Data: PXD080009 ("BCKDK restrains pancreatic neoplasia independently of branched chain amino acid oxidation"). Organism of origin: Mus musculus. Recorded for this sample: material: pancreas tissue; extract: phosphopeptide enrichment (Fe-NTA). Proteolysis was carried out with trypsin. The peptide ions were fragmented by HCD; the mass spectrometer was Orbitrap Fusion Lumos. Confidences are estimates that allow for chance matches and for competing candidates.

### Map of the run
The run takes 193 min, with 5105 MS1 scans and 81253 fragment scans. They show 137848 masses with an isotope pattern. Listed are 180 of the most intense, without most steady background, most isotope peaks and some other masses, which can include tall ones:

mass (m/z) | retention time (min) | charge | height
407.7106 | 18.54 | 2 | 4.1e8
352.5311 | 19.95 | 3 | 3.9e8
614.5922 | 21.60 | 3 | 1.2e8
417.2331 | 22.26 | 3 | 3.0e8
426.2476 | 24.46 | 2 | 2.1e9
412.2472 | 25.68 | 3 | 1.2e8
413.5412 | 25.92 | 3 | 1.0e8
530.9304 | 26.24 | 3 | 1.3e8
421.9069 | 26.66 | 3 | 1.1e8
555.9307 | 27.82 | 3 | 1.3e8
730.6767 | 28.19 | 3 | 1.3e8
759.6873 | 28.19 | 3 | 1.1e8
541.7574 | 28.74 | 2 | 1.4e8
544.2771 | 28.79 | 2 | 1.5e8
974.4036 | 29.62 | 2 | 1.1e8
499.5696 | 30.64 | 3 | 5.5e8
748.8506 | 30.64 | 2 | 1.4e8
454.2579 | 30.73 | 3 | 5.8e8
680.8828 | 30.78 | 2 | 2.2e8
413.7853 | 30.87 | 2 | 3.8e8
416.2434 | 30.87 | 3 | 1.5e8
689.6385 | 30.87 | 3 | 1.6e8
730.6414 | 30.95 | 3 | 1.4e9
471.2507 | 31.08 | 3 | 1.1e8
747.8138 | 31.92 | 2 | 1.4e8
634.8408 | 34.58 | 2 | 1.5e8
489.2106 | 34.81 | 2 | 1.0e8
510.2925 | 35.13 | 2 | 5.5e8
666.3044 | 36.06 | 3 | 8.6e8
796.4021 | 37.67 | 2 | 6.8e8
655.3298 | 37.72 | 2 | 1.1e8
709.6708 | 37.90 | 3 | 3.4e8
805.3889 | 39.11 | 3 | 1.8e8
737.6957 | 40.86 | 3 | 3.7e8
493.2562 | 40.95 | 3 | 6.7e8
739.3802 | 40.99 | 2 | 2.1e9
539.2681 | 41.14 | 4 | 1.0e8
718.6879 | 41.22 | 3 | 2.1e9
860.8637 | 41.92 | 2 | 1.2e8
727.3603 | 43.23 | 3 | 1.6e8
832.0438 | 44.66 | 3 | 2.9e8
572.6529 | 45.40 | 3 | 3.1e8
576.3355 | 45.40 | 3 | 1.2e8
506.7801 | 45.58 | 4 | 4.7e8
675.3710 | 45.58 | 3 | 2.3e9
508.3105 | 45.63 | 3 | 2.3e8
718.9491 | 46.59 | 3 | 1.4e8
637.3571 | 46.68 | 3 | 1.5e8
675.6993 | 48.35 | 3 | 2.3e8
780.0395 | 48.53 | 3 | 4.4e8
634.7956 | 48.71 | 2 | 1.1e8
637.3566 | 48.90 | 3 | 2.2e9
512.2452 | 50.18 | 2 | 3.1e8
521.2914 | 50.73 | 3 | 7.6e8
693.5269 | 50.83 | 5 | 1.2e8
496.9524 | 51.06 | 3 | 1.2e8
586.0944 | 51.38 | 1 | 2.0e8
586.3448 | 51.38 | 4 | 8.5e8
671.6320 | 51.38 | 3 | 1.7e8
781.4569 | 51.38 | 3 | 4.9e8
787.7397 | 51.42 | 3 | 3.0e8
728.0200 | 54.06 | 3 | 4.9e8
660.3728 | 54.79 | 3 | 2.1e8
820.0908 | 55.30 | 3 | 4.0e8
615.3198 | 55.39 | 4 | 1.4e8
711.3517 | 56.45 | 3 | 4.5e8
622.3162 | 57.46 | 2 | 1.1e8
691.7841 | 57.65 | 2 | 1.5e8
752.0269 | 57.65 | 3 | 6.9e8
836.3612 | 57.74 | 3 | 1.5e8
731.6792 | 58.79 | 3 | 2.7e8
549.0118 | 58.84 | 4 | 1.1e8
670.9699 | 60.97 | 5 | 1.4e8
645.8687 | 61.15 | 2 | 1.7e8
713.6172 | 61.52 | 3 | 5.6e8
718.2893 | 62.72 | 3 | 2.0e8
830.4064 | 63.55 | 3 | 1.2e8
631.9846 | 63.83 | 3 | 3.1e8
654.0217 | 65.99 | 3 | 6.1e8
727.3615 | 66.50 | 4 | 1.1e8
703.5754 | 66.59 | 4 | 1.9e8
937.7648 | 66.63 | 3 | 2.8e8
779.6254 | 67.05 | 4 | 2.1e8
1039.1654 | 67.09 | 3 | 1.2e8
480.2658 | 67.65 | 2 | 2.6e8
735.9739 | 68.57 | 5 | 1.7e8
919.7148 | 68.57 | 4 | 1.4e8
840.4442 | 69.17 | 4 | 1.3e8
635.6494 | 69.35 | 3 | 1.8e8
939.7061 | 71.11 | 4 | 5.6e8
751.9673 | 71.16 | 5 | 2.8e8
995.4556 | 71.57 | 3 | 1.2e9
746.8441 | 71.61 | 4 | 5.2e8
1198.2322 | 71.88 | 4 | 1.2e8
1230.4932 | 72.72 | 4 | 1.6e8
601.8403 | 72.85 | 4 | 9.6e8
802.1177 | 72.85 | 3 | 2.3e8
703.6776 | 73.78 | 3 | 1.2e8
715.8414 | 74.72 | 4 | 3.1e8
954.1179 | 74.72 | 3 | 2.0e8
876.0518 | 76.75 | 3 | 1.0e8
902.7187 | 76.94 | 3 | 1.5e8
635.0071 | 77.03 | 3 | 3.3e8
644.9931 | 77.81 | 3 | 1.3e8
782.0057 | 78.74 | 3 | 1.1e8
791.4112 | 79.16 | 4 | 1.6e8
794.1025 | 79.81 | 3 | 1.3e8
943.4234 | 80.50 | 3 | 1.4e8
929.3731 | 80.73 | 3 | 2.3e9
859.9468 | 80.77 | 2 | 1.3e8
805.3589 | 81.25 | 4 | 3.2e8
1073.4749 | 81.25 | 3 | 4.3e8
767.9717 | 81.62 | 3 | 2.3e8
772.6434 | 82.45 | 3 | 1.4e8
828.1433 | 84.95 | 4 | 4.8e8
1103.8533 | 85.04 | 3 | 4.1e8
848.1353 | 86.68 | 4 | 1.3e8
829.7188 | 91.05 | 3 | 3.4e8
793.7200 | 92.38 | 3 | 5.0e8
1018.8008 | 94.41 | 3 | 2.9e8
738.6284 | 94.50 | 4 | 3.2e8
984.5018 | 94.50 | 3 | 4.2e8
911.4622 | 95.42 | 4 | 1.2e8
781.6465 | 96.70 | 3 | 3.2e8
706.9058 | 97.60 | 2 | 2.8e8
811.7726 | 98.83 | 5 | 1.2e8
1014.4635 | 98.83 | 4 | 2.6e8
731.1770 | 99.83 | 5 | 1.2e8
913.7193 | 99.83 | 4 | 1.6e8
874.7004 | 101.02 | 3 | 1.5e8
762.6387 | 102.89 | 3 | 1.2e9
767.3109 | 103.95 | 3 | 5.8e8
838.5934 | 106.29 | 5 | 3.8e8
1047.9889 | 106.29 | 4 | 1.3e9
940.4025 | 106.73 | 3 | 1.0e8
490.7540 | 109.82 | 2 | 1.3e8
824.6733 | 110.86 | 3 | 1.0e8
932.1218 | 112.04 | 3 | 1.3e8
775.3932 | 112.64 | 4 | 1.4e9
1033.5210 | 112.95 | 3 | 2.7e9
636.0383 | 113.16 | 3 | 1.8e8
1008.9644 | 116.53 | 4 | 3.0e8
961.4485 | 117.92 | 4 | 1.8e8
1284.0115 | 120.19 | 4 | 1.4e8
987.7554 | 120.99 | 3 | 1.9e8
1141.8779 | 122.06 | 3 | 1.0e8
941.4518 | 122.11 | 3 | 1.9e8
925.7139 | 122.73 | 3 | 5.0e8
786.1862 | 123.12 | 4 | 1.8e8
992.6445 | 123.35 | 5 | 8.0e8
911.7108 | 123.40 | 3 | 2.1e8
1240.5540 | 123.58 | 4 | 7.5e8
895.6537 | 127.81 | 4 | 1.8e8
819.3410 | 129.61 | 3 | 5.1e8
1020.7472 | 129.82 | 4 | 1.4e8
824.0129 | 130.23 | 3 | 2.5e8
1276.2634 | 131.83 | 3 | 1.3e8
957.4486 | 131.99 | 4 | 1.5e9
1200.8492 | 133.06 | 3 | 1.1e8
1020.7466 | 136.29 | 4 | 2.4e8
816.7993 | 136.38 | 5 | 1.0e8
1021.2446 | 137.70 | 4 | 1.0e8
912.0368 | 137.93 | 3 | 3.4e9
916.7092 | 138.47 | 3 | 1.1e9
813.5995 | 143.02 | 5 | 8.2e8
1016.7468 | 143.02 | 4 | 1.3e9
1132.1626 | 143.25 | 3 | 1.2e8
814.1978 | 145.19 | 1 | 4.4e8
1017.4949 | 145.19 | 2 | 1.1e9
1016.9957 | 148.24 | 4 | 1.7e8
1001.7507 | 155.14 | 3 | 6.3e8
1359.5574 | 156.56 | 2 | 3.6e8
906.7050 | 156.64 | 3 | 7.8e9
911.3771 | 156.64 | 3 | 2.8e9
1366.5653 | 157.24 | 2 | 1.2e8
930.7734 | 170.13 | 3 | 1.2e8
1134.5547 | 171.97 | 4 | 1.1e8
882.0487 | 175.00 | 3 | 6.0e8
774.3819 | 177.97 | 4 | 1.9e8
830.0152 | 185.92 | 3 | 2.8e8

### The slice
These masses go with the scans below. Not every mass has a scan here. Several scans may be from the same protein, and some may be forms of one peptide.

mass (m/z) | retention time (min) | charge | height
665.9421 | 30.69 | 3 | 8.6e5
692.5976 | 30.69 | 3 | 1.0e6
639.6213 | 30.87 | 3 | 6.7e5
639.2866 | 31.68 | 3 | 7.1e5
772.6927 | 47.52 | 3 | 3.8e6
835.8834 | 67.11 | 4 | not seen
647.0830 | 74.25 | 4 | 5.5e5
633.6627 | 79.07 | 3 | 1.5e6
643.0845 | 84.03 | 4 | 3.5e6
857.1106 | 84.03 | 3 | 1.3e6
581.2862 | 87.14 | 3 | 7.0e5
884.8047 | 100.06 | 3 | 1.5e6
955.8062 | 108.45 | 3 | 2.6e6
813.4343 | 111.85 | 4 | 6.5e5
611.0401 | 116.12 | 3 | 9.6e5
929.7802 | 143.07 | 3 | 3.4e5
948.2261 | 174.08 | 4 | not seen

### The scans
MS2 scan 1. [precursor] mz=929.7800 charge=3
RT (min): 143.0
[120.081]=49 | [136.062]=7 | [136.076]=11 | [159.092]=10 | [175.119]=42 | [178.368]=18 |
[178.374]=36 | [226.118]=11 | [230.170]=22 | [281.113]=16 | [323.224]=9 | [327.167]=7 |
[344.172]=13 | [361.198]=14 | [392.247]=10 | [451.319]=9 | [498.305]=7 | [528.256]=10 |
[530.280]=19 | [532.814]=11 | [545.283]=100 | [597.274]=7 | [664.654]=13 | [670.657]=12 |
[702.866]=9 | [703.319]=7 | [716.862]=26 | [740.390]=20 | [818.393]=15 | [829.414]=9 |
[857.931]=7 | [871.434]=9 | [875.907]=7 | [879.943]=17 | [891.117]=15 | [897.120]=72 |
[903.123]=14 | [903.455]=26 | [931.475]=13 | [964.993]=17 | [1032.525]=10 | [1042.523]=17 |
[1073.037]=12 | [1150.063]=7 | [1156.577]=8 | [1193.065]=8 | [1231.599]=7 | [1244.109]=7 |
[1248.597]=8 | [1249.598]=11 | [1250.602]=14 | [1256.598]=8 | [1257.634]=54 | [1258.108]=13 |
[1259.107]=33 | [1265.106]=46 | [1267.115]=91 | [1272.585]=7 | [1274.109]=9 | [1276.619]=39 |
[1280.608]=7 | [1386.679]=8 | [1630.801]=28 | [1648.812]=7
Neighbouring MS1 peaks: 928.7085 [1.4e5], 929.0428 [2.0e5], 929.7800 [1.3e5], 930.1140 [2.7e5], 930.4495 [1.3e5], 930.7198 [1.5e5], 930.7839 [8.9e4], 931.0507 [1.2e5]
Peak annotations: 175.119 = y1, 361.198 = y2, 545.283 = y4, 392.247 = b1, 740.390 = b4, 903.455 = b5, 530.280 = b6 2+, 716.862 = b9 2+, 829.414 = b11 2+, 879.943 = b12 2+, 964.993 = b14 2+, 344.172 = y2-NH3, 528.256 = y4-NH3, 818.393 = y7-H3PO4, 931.475 = y8-H3PO4, 1032.525 = y9-H3PO4, 1257.634 = y11-H3PO4, 1386.679 = y12-H3PO4, 1630.801 = y14-H3PO4, 1042.523 = b6-NH3, 871.434 = b12-NH3 2+, 1073.037 = b16-H3PO4 2+, 897.120 = precursor-H3PO4 3+, 226.118 = int(PQ), 327.167 = int(PQT), 120.081 = Imm-F, 136.076 = Imm-Y, 159.092 = Imm-W
What it could be:
- [TMTpro]-SFSNYRPFEPQTLGFS[Phospho]PSWR 99%
From: Selenide, water dikinase 2 (Sephs2, P97364)

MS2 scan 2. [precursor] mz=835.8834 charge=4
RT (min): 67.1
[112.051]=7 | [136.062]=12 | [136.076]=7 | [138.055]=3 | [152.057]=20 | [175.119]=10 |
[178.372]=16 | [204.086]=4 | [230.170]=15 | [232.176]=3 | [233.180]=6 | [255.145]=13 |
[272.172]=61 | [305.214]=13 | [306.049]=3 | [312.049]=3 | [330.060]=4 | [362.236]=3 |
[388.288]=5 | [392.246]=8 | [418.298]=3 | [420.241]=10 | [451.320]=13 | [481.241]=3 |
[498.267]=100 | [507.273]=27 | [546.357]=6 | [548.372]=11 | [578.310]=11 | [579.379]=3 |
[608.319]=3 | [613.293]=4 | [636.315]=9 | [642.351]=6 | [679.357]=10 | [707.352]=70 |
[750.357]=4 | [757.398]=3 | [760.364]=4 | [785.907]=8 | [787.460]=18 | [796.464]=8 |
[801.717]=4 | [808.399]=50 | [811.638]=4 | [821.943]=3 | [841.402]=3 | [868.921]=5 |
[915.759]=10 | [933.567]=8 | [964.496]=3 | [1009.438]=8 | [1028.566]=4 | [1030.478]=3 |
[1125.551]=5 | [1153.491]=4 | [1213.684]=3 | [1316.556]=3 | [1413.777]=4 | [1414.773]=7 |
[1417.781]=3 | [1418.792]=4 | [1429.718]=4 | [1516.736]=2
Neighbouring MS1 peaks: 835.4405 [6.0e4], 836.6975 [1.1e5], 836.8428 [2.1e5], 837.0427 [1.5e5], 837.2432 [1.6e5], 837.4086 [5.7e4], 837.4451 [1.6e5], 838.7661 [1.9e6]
Peak annotations: 175.119 = y1, 272.172 = y2, 498.267 = y4, 613.293 = y5, 841.402 = y7, 420.241 = b1, 507.273 = b2, 636.315 = b3, 750.357 = b4, 1009.438 = b7, 1153.491 = b9, 1316.556 = b10, 255.145 = y2-NH3, 481.241 = y4-NH3, 392.246 = a1, 608.319 = a3, 136.076 = Imm-Y, 305.214 = intact tag
What it could be:
- [TMTpro]-DSENSGDSGYPSEK[TMTpro]RS[Phospho]DLDDPEPR 50%
- [TMTpro]-DSENSGDSGYPS[Phospho]EK[TMTpro]RSDLDDPEPR 45%
From: Eukaryotic elongation factor 2 kinase (Eef2k, O08796)

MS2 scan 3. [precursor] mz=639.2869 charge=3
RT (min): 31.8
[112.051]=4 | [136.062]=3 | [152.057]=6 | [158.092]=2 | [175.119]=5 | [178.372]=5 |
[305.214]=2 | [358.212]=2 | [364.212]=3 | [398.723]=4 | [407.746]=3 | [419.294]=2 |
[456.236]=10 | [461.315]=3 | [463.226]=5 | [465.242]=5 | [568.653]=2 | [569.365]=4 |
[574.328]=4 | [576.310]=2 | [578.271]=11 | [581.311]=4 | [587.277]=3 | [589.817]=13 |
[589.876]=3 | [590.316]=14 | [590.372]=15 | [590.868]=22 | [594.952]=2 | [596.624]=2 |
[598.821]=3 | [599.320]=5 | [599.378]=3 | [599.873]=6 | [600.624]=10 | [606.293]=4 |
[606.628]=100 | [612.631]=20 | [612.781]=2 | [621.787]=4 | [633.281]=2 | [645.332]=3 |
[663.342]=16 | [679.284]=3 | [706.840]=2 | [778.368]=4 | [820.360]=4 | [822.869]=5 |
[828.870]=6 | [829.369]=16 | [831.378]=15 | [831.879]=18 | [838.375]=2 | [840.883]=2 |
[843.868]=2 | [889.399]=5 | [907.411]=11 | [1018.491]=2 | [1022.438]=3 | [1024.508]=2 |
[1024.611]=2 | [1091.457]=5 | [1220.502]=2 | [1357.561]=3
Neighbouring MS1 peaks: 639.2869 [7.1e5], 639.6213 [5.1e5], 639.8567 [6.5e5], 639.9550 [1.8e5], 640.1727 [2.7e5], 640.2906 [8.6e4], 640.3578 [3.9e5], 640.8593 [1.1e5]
Peak annotations: 175.119 = y1, 463.226 = y5, 576.310 = y6, 663.342 = y7, 778.368 = y8, 907.411 = y9, 1022.438 = y10, 461.315 = b1, 364.212 = b3 2+, 158.092 = y1-NH3, 645.332 = y7-H2O, 889.399 = y9-H2O, 1091.457 = y11-H3PO4, 1220.502 = y12-H3PO4, 1357.561 = y13-H3PO4, 679.284 = y13-H3PO4 2+, 398.723 = b4-H3PO4 2+, 456.236 = b5-H3PO4 2+, 578.271 = b7-H3PO4 2+, 621.787 = b8-H3PO4 2+, 706.840 = b10-H3PO4 2+, 606.628 = precursor-H3PO4 3+, 633.281 = precursor-H2O 3+, 305.214 = intact tag
What it could be:
- [TMTpro]-RHES[Phospho]DEDSLGSSGR 99%
From: Eukaryotic elongation factor 2 kinase (Eef2k, O08796)

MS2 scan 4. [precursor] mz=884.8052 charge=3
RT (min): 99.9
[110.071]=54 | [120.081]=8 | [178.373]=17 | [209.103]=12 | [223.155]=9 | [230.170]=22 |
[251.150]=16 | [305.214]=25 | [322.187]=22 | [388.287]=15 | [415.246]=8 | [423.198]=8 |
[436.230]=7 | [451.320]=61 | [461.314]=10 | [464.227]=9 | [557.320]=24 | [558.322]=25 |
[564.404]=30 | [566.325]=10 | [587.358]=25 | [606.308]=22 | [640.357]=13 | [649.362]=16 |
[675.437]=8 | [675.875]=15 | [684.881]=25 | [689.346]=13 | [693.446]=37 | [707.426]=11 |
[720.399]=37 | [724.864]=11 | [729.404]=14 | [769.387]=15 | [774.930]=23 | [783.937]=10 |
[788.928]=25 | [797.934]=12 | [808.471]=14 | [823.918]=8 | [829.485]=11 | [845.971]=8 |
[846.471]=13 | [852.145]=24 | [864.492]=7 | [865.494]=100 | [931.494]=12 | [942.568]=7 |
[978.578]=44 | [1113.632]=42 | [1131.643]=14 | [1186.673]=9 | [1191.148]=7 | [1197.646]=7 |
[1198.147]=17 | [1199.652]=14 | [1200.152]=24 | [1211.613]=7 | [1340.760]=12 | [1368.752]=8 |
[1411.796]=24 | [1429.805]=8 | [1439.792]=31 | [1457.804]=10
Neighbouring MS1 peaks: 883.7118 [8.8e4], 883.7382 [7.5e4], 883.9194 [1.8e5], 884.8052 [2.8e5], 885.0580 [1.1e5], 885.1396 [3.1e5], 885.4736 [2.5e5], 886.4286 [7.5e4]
Peak annotations: 451.320 = y1, 564.404 = y2, 693.446 = y3, 808.471 = y4, 865.494 = y5, 978.578 = y6, 558.322 = y7 2+, 1186.673 = y8, 461.314 = b1, 1211.613 = b8, 606.308 = b8 2+, 769.387 = b12 2+, 675.437 = y3-H2O, 797.934 = y13-H2O 2+, 587.358 = b3-H3PO4, 829.485 = b5-H3PO4, 415.246 = b5-H3PO4 2+, 942.568 = b6-H3PO4, 1113.632 = b8-H3PO4, 557.320 = b8-H3PO4 2+, 649.362 = b10-H3PO4 2+, 689.346 = b10-H2O 2+, 1368.752 = b11-H3PO4, 684.881 = b11-H3PO4 2+, 724.864 = b11-H2O 2+, 1439.792 = b12-H3PO4, 720.399 = b12-H3PO4 2+, 788.928 = b13-H3PO4 2+, 931.494 = b16-H3PO4 2+, 852.145 = precursor-H3PO4 3+, 209.103 = int(AH), 223.155 = int(HL-CO), 251.150 = int(HL), 322.187 = int(AHL), 423.198 = int(HLGD), 464.227 = int(PSAAH), 110.071 = Imm-H, 305.214 = intact tag
What it could be:
- [TMTpro]-RGS[Phospho]LELGNPSAAHLGDELK[TMTpro] 99%
From: Supervillin (Svil, Q8K4L3)

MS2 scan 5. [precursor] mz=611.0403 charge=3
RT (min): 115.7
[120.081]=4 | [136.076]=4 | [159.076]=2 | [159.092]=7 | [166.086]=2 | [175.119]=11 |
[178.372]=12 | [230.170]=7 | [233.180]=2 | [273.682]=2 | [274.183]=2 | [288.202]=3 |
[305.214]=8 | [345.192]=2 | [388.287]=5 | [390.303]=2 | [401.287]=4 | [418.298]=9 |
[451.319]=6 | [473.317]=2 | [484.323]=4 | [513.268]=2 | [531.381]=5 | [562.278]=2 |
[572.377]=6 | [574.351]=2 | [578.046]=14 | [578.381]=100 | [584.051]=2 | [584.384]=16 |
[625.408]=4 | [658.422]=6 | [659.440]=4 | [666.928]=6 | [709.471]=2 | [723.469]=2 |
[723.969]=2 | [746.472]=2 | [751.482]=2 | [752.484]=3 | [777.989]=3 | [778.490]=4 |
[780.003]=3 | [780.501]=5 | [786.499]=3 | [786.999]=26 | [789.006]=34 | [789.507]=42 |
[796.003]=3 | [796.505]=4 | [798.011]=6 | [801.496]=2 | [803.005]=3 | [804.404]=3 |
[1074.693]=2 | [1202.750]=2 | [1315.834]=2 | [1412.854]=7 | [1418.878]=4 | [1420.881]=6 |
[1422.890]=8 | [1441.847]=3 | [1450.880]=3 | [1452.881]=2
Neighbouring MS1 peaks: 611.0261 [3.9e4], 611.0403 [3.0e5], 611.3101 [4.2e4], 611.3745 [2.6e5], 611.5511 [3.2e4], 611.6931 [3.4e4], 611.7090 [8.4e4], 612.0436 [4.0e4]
Peak annotations: 175.119 = y1, 288.202 = y2, 401.287 = y3, 418.298 = b1, 531.381 = b2, 659.440 = b3, 746.472 = b4, 625.408 = b6 2+, 484.323 = y4-H3PO4, 1074.693 = y7-H3PO4, 1202.750 = y8-H3PO4, 1315.834 = y9-H3PO4, 658.422 = y9-H3PO4 2+, 666.928 = b7-H3PO4 2+, 723.469 = b8-H3PO4 2+, 390.303 = a1, 578.381 = precursor-H3PO4 3+, 305.214 = intact tag, 723.969 = b8-H3PO4 2+ M+1
What it could be:
- [TMTpro]-LLQSAK[TMTpro]T[Phospho]ILR 99%
From: Eukaryotic elongation factor 2 kinase (Eef2k, O08796)

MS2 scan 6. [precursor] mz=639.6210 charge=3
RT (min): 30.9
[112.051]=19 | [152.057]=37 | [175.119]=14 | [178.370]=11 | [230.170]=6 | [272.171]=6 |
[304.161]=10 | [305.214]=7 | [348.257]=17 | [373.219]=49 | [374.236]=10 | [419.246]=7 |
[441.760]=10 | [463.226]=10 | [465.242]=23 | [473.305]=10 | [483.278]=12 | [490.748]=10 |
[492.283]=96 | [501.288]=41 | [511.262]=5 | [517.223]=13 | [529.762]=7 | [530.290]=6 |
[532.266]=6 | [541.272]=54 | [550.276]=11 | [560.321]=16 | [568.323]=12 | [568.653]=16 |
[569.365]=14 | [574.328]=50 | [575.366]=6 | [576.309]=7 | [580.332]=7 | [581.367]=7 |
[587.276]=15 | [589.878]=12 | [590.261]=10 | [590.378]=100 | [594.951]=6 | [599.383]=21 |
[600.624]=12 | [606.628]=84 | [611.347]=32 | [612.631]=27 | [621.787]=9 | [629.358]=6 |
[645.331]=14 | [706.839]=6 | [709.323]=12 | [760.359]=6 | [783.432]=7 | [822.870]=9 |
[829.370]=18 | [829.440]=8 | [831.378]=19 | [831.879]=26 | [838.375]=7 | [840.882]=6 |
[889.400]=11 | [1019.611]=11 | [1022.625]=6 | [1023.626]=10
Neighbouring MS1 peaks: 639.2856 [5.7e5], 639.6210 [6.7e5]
Peak annotations: 175.119 = y1, 463.226 = y5, 576.309 = y6, 465.242 = b5 2+, 529.762 = b6 2+, 587.276 = b7 2+, 645.331 = y7-H3PO4, 760.359 = y8-H3PO4, 889.400 = y9-H3PO4, 621.787 = b8-H3PO4 2+, 706.839 = b10-H3PO4 2+, 606.628 = precursor-H3PO4 3+, 305.214 = intact tag
What it could be:
- [TMTpro]-RHESDEDS[Phospho]LGSSGR with an M+1 precursor 95%
From: Eukaryotic elongation factor 2 kinase (Eef2k, O08796)

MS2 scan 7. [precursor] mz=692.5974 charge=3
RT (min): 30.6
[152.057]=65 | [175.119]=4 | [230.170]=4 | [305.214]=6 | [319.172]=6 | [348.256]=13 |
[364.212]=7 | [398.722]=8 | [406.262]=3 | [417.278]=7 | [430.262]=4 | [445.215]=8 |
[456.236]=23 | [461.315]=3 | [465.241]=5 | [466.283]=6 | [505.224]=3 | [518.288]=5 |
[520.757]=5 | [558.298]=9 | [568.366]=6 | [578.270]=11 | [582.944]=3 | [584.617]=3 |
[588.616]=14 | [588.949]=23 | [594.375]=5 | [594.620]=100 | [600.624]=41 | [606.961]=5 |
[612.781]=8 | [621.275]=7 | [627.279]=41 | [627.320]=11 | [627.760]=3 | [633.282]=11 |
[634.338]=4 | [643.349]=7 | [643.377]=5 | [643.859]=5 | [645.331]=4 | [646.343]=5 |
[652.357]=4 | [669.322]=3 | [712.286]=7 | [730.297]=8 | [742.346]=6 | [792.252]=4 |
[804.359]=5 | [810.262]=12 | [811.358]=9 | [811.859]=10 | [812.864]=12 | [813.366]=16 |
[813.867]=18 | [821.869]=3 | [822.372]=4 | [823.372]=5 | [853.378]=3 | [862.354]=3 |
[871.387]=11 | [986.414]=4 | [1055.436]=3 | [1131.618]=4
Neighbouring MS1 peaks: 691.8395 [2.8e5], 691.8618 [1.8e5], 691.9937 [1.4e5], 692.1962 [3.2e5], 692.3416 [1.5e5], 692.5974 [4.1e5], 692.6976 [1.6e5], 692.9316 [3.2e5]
Peak annotations: none
What it could be: no confident match

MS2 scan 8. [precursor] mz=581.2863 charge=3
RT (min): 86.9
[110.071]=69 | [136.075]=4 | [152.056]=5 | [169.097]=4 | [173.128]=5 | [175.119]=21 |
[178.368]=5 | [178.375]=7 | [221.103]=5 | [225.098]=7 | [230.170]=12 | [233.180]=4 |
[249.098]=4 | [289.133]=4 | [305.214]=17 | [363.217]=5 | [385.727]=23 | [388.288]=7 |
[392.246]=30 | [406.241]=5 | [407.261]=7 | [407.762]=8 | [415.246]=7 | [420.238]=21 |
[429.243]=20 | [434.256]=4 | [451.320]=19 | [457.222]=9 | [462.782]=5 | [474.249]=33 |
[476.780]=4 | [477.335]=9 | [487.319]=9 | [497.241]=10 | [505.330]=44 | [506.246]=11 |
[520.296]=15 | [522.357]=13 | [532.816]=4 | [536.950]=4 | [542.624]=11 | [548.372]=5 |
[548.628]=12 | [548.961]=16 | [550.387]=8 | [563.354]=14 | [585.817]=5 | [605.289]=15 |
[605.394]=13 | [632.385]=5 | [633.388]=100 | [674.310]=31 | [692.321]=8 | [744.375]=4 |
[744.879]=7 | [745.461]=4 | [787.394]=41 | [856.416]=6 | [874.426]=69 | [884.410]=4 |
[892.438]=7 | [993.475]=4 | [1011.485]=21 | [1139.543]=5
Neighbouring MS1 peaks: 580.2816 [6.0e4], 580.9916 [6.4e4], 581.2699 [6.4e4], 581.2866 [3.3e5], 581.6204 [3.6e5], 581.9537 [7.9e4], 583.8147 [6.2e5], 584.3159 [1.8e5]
Peak annotations: 175.119 = y1, 474.249 = y4, 605.289 = y5, 392.246 = b1, 505.330 = b2, 633.388 = b3, 385.727 = b4 2+, 429.243 = b5 2+, 289.133 = y2-NH3, 457.222 = y4-NH3, 674.310 = y6-H3PO4, 787.394 = y7-H3PO4, 874.426 = y8-H3PO4, 1011.485 = y9-H3PO4, 506.246 = y9-H3PO4 2+, 1139.543 = y10-H3PO4, 487.319 = b2-H2O, 420.238 = b5-H2O 2+, 476.780 = b6-H2O 2+, 520.296 = b7-H3PO4 2+, 585.817 = b8-H3PO4 2+, 477.335 = a2, 605.394 = a3, 548.628 = precursor-H3PO4 3+, 169.097 = int(PA), 225.098 = int(HS), 110.071 = Imm-H, 305.214 = intact tag, 548.961 = precursor-H3PO4 3+ M+1
What it could be:
- [TMTpro]-SIQHSIS[Phospho]MPAMR 70%
- [TMTpro]-SIQHS[Phospho]ISMPAMR 30%
From: Tumor protein D52 (Tpd52, F8WHQ1)

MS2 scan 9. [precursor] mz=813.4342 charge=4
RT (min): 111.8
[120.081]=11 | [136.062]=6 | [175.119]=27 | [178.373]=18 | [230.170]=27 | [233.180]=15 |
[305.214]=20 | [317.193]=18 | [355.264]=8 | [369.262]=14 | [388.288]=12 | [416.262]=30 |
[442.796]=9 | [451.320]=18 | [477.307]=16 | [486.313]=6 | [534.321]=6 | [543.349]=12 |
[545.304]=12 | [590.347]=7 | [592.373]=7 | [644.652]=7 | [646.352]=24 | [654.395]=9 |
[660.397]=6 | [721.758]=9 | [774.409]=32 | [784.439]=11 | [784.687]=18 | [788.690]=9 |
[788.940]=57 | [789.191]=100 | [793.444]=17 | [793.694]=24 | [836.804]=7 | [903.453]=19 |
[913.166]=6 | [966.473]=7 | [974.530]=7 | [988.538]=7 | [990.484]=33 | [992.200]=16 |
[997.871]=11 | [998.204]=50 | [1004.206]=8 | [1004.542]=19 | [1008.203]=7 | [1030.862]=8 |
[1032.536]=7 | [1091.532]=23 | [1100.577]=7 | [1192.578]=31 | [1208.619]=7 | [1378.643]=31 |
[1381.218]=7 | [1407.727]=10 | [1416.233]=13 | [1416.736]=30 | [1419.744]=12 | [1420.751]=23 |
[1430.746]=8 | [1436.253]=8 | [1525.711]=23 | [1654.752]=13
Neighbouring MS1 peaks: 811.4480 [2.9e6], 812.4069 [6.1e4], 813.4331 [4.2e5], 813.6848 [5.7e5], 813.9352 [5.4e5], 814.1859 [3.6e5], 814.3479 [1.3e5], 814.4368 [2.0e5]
Peak annotations: 175.119 = y1, 317.193 = y3, 416.262 = y4, 545.304 = y5, 646.352 = y6, 774.409 = y7, 903.453 = y8, 990.484 = y9, 1091.532 = y10, 1192.578 = y11, 1378.643 = y13, 1525.711 = y14, 1654.752 = y15, 1100.577 = y17 2+, 369.262 = b1 2+, 442.796 = b2 2+, 1208.619 = y19-H3PO4 2+, 477.307 = b3-H3PO4 2+, 788.940 = precursor-H3PO4 4+, 120.081 = Imm-F, 305.214 = intact tag, 789.191 = precursor-H3PO4 4+ M+1
What it could be:
- [TMTpro]-K[TMTpro]FS[Phospho]LK[TMTpro]EFGETTSEQTEVAAR 99%
From: Supervillin (Svil, Q8K4L3)

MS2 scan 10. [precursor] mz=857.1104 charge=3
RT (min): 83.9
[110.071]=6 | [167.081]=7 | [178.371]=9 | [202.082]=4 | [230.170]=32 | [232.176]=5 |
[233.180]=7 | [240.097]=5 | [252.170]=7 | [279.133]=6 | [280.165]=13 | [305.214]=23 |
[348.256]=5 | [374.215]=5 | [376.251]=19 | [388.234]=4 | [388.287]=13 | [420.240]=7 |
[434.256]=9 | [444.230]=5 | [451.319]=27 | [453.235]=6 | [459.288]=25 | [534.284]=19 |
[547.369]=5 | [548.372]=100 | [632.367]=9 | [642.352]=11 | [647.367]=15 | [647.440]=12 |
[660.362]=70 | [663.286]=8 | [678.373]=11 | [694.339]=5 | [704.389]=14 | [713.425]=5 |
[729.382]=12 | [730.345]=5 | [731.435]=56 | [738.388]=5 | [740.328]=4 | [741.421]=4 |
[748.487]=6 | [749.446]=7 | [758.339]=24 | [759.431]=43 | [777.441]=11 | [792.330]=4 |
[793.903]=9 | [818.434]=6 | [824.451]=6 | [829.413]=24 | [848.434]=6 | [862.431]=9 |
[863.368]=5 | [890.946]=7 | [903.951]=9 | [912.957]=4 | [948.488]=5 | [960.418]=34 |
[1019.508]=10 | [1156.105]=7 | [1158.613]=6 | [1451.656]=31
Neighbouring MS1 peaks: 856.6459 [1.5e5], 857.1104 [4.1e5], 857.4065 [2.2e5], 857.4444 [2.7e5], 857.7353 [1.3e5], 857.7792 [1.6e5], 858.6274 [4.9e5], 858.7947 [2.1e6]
Peak annotations: 451.319 = y1, 548.372 = y2, 647.440 = y3, 748.487 = y4, 434.256 = b1, 694.339 = b3, 729.382 = b7-H3PO4 2+, 793.903 = b8-H3PO4 2+, 862.431 = b9-H3PO4 2+, 912.957 = b10-H3PO4 2+, 824.451 = precursor-H3PO4 3+, 110.071 = Imm-H, 305.214 = intact tag
What it could be:
- [TMTpro]-EMEK[TMTpro]S[Phospho]FDEHTVPK[TMTpro] 99%
From: Supervillin (Svil, Q8K4L3)

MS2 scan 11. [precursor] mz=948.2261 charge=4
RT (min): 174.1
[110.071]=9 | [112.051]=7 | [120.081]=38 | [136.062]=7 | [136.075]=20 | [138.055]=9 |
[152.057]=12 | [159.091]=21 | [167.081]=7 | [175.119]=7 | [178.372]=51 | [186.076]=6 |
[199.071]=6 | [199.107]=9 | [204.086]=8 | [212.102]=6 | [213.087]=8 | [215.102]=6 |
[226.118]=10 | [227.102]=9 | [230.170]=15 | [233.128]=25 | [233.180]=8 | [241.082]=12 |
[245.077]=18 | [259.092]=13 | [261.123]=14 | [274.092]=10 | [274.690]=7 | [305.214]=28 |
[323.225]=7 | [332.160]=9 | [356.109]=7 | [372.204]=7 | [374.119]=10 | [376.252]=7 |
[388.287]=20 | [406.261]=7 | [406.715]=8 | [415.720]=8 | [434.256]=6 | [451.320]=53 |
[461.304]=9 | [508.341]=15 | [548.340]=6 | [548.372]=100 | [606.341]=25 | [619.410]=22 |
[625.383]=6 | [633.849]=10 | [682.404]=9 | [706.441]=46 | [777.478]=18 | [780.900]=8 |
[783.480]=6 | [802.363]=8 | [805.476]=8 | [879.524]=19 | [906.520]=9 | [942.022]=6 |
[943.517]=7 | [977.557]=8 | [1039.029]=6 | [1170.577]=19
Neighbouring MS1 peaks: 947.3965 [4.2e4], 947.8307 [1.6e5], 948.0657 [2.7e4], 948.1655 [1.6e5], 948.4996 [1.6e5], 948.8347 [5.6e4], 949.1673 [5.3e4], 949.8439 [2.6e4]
Peak annotations: 451.320 = y1, 548.372 = y2, 274.690 = y2 2+, 619.410 = y3, 879.524 = y5, 606.341 = b3, 372.204 = b4 2+, 415.720 = b5 2+, 943.517 = b6, 406.715 = b5-H2O 2+, 1039.029 = b16-H3PO4 2+, 332.160 = int(PYA), 356.109 = int(EED-H2O), 374.119 = int(EED), 110.071 = Imm-H, 120.081 = Imm-F, 136.075 = Imm-Y, 305.214 = intact tag
What it could be:
- [TMTpro]-SVDHSIPRS[Phospho]PVELEEDFDVIFDPYAPK[TMTpro] 80%
- [TMTpro]-SVDHS[Phospho]IPRSPVELEEDFDVIFDPYAPK[TMTpro] 10%
From: Supervillin (Svil, Q8K4L3)

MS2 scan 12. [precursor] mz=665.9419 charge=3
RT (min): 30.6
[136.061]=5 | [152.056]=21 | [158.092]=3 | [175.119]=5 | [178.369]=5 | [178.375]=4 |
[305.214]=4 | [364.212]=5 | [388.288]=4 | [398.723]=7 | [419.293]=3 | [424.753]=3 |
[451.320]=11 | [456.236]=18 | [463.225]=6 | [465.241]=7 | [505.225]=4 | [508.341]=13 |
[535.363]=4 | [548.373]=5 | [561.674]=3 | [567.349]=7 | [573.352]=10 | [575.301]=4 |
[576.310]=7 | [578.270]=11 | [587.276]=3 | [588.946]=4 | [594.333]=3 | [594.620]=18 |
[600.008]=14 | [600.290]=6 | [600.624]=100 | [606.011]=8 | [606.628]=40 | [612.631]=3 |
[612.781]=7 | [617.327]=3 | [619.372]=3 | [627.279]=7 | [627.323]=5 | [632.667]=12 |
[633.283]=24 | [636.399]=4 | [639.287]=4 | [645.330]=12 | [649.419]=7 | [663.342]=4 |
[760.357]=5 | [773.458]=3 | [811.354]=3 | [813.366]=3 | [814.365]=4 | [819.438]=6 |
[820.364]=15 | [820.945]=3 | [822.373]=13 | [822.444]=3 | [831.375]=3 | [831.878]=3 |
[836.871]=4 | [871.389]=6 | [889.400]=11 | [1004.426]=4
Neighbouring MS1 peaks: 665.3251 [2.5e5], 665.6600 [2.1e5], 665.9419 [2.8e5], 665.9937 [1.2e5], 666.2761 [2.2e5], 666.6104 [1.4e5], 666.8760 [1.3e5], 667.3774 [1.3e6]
Relative to scan 3, the neutral mass is about 79.97 Da heavier. Shared peaks include scan 3's b3 2+, y1, y5 and y6.
Peak annotations: 175.119 = y1, 463.225 = y5, 576.310 = y6, 364.212 = b3 2+, 505.225 = b5 2+, 158.092 = y1-NH3, 645.330 = y7-H3PO4, 760.357 = y8-H3PO4, 889.400 = y9-H3PO4, 1004.426 = y10-H3PO4, 398.723 = b4-H3PO4 2+, 456.236 = b5-H3PO4 2+, 578.270 = b7-H3PO4 2+, 633.283 = precursor-H3PO4 3+, 305.214 = intact tag
What it could be:
- [TMTpro]-RHES[Phospho]DEDS[Phospho]LGSSGR 98%
From: Eukaryotic elongation factor 2 kinase (Eef2k, O08796)

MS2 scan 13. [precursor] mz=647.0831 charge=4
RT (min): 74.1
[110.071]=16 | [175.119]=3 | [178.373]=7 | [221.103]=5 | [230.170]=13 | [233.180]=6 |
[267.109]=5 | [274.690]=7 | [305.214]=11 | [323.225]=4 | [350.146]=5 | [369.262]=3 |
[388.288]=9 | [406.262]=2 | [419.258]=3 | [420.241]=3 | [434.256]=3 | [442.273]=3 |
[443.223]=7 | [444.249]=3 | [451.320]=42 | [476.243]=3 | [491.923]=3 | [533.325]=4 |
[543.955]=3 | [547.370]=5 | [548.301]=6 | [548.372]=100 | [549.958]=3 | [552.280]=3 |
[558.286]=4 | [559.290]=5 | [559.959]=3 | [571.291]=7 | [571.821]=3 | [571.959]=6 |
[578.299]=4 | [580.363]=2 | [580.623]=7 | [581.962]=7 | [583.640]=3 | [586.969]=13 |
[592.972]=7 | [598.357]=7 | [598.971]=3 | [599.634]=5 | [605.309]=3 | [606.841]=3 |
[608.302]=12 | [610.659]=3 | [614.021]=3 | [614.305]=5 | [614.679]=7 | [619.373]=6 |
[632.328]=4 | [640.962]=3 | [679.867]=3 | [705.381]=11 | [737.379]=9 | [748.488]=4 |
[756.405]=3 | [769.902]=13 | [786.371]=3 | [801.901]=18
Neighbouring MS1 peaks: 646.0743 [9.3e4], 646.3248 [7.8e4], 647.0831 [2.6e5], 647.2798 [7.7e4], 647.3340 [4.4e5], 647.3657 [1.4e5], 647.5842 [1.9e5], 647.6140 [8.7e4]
Compared with scan 10, the neutral mass is about 15.99 Da heavier. Recurring here: scan 10's b1, y1, y2 and y4.
Peak annotations: 451.320 = y1, 548.372 = y2, 274.690 = y2 2+, 748.488 = y4, 434.256 = b1, 571.821 = b4 2+, 786.371 = b7 2+, 679.867 = b6-H3PO4 2+, 737.379 = b7-H3PO4 2+, 801.901 = b8-H3PO4 2+, 406.262 = a1, 267.109 = int(EH), 110.071 = Imm-H, 305.214 = intact tag
What it could be:
- [TMTpro]-EM[Oxidation]EK[TMTpro]S[Phospho]FDEHTVPK[TMTpro] 99%
From: Supervillin (Svil, Q8K4L3)

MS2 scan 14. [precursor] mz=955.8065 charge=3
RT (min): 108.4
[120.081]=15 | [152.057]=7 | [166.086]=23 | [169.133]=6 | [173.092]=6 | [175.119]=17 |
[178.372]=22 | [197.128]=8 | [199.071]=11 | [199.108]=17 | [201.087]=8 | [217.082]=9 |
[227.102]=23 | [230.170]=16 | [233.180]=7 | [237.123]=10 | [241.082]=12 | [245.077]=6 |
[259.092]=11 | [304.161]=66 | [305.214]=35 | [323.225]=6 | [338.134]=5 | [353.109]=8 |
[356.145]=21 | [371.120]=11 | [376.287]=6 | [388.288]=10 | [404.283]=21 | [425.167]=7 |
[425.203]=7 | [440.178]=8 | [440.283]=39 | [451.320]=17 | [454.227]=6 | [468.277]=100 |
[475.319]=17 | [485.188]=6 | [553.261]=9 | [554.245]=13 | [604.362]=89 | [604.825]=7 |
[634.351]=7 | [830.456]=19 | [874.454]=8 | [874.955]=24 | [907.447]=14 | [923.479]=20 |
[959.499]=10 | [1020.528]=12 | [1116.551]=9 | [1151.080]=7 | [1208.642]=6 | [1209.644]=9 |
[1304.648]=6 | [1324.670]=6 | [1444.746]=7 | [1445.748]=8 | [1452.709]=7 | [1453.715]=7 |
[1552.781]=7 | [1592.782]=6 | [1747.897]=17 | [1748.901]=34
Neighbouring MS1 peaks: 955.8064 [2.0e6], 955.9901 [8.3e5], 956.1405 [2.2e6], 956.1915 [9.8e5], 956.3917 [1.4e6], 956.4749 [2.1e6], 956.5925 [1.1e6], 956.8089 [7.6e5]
Peak annotations: 175.119 = y1, 304.161 = y2, 1208.642 = y7, 604.825 = y7 2+, 1452.709 = y9, 1747.897 = y12, 874.454 = y12 2+, 468.277 = b1, 634.351 = b3-H3PO4, 907.447 = b6-H3PO4, 1020.528 = b7-H3PO4, 440.283 = a1, 305.214 = intact tag, 1209.644 = y7 M+1, 1453.715 = y9 M+1, 1748.901 = y12 M+1
What it could be:
- [TMTpro]-YPS[Phospho]GSEIPVVEDEEK[TMTpro]VDER 55%
- [TMTpro]-YPSGS[Phospho]EIPVVEDEEK[TMTpro]VDER 45%
From: Supervillin (Svil, Q8K4L3)

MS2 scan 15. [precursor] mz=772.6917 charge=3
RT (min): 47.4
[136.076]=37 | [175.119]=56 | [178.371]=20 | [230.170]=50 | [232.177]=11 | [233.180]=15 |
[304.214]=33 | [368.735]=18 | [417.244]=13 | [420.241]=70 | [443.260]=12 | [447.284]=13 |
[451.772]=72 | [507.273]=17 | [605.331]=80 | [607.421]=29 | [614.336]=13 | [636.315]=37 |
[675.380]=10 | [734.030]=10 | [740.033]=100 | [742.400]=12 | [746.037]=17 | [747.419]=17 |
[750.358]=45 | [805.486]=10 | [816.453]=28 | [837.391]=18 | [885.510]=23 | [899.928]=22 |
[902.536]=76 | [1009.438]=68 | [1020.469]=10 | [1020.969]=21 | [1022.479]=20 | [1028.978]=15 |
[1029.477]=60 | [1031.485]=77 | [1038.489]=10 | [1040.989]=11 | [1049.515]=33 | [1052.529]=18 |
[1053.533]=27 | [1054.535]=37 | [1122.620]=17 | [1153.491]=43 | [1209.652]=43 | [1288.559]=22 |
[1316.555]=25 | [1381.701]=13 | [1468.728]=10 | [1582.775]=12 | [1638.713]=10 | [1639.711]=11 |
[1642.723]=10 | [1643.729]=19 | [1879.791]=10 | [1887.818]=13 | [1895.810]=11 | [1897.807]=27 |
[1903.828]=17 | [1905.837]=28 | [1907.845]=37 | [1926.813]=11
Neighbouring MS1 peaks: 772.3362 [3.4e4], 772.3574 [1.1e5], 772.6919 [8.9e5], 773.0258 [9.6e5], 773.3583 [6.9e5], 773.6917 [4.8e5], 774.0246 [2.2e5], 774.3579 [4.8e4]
Peak annotations: 175.119 = y1, 607.421 = y2, 304.214 = y2 2+, 368.735 = y3 2+, 420.241 = b1, 507.273 = b2, 636.315 = b3, 750.358 = b4, 837.391 = b5, 1009.438 = b7, 1153.491 = b9, 1316.555 = b10, 805.486 = y4-H3PO4, 902.536 = y5-H3PO4, 451.772 = y5-H3PO4 2+, 1122.620 = y7-H3PO4, 1209.652 = y8-H3PO4, 605.331 = y8-H3PO4 2+, 1381.701 = y10-H3PO4, 1468.728 = y11-H3PO4, 1582.775 = y12-H3PO4, 1879.791 = y14-NH3, 899.928 = y14-H3PO4 2+, 1288.559 = a10, 740.033 = precursor-H3PO4 3+, 136.076 = Imm-Y
What it could be:
- [TMTpro]-DSENSGDSGYPS[Phospho]EK[TMTpro]R 99%
From: Eukaryotic elongation factor 2 kinase (Eef2k, O08796)

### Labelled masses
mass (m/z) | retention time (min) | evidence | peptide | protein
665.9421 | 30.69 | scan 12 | [TMTpro]-RHES[Phospho]DEDS[Phospho]LGSSGR | Eef2k
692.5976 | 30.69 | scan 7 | unknown | -
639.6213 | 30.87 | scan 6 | [TMTpro]-RHESDEDS[Phospho]LGSSGR with an M+1 precursor | Eef2k
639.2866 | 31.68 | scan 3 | [TMTpro]-RHES[Phospho]DEDSLGSSGR | Eef2k
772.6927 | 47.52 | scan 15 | [TMTpro]-DSENSGDSGYPS[Phospho]EK[TMTpro]R | Eef2k
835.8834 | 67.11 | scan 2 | [TMTpro]-DSENSGDSGYPSEK[TMTpro]RS[Phospho]DLDDPEPR (site uncertain) | Eef2k
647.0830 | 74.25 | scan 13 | [TMTpro]-EM[Oxidation]EK[TMTpro]S[Phospho]FDEHTVPK[TMTpro] | Svil
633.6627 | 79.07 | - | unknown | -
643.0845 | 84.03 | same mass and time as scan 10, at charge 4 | [TMTpro]-EMEK[TMTpro]S[Phospho]FDEHTVPK[TMTpro] | Svil
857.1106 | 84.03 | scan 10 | [TMTpro]-EMEK[TMTpro]S[Phospho]FDEHTVPK[TMTpro] | Svil
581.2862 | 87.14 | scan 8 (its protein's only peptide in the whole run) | [TMTpro]-SIQHSIS[Phospho]MPAMR (site uncertain) | Tpd52 (rests on one peptide)
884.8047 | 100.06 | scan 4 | [TMTpro]-RGS[Phospho]LELGNPSAAHLGDELK[TMTpro] | Svil
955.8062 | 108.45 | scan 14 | [TMTpro]-YPS[Phospho]GSEIPVVEDEEK[TMTpro]VDER (site uncertain) | Svil
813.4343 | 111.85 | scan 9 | [TMTpro]-K[TMTpro]FS[Phospho]LK[TMTpro]EFGETTSEQTEVAAR | Svil
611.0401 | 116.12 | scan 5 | [TMTpro]-LLQSAK[TMTpro]T[Phospho]ILR | Eef2k
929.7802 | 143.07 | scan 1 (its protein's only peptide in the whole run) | [TMTpro]-SFSNYRPFEPQTLGFS[Phospho]PSWR | Sephs2 (rests on one peptide)
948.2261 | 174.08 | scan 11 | [TMTpro]-SVDHSIPRS[Phospho]PVELEEDFDVIFDPYAPK[TMTpro] (site uncertain) | Svil

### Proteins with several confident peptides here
- Scans 2, 3, 5, 6, 12 and 15: 4 peptides of Eukaryotic elongation factor 2 kinase (Eef2k, O08796). These scans cover residues 341-350, 433-456 and 466-479 of its 724 residues.
- Scans 4, 9, 10, 11, 13 and 14: 5 peptides of Supervillin (Svil, Q8K4L3). These scans cover residues 630-648, 662-674, 958-976, 1009-1028 and 1270-1296 of its 2170 residues.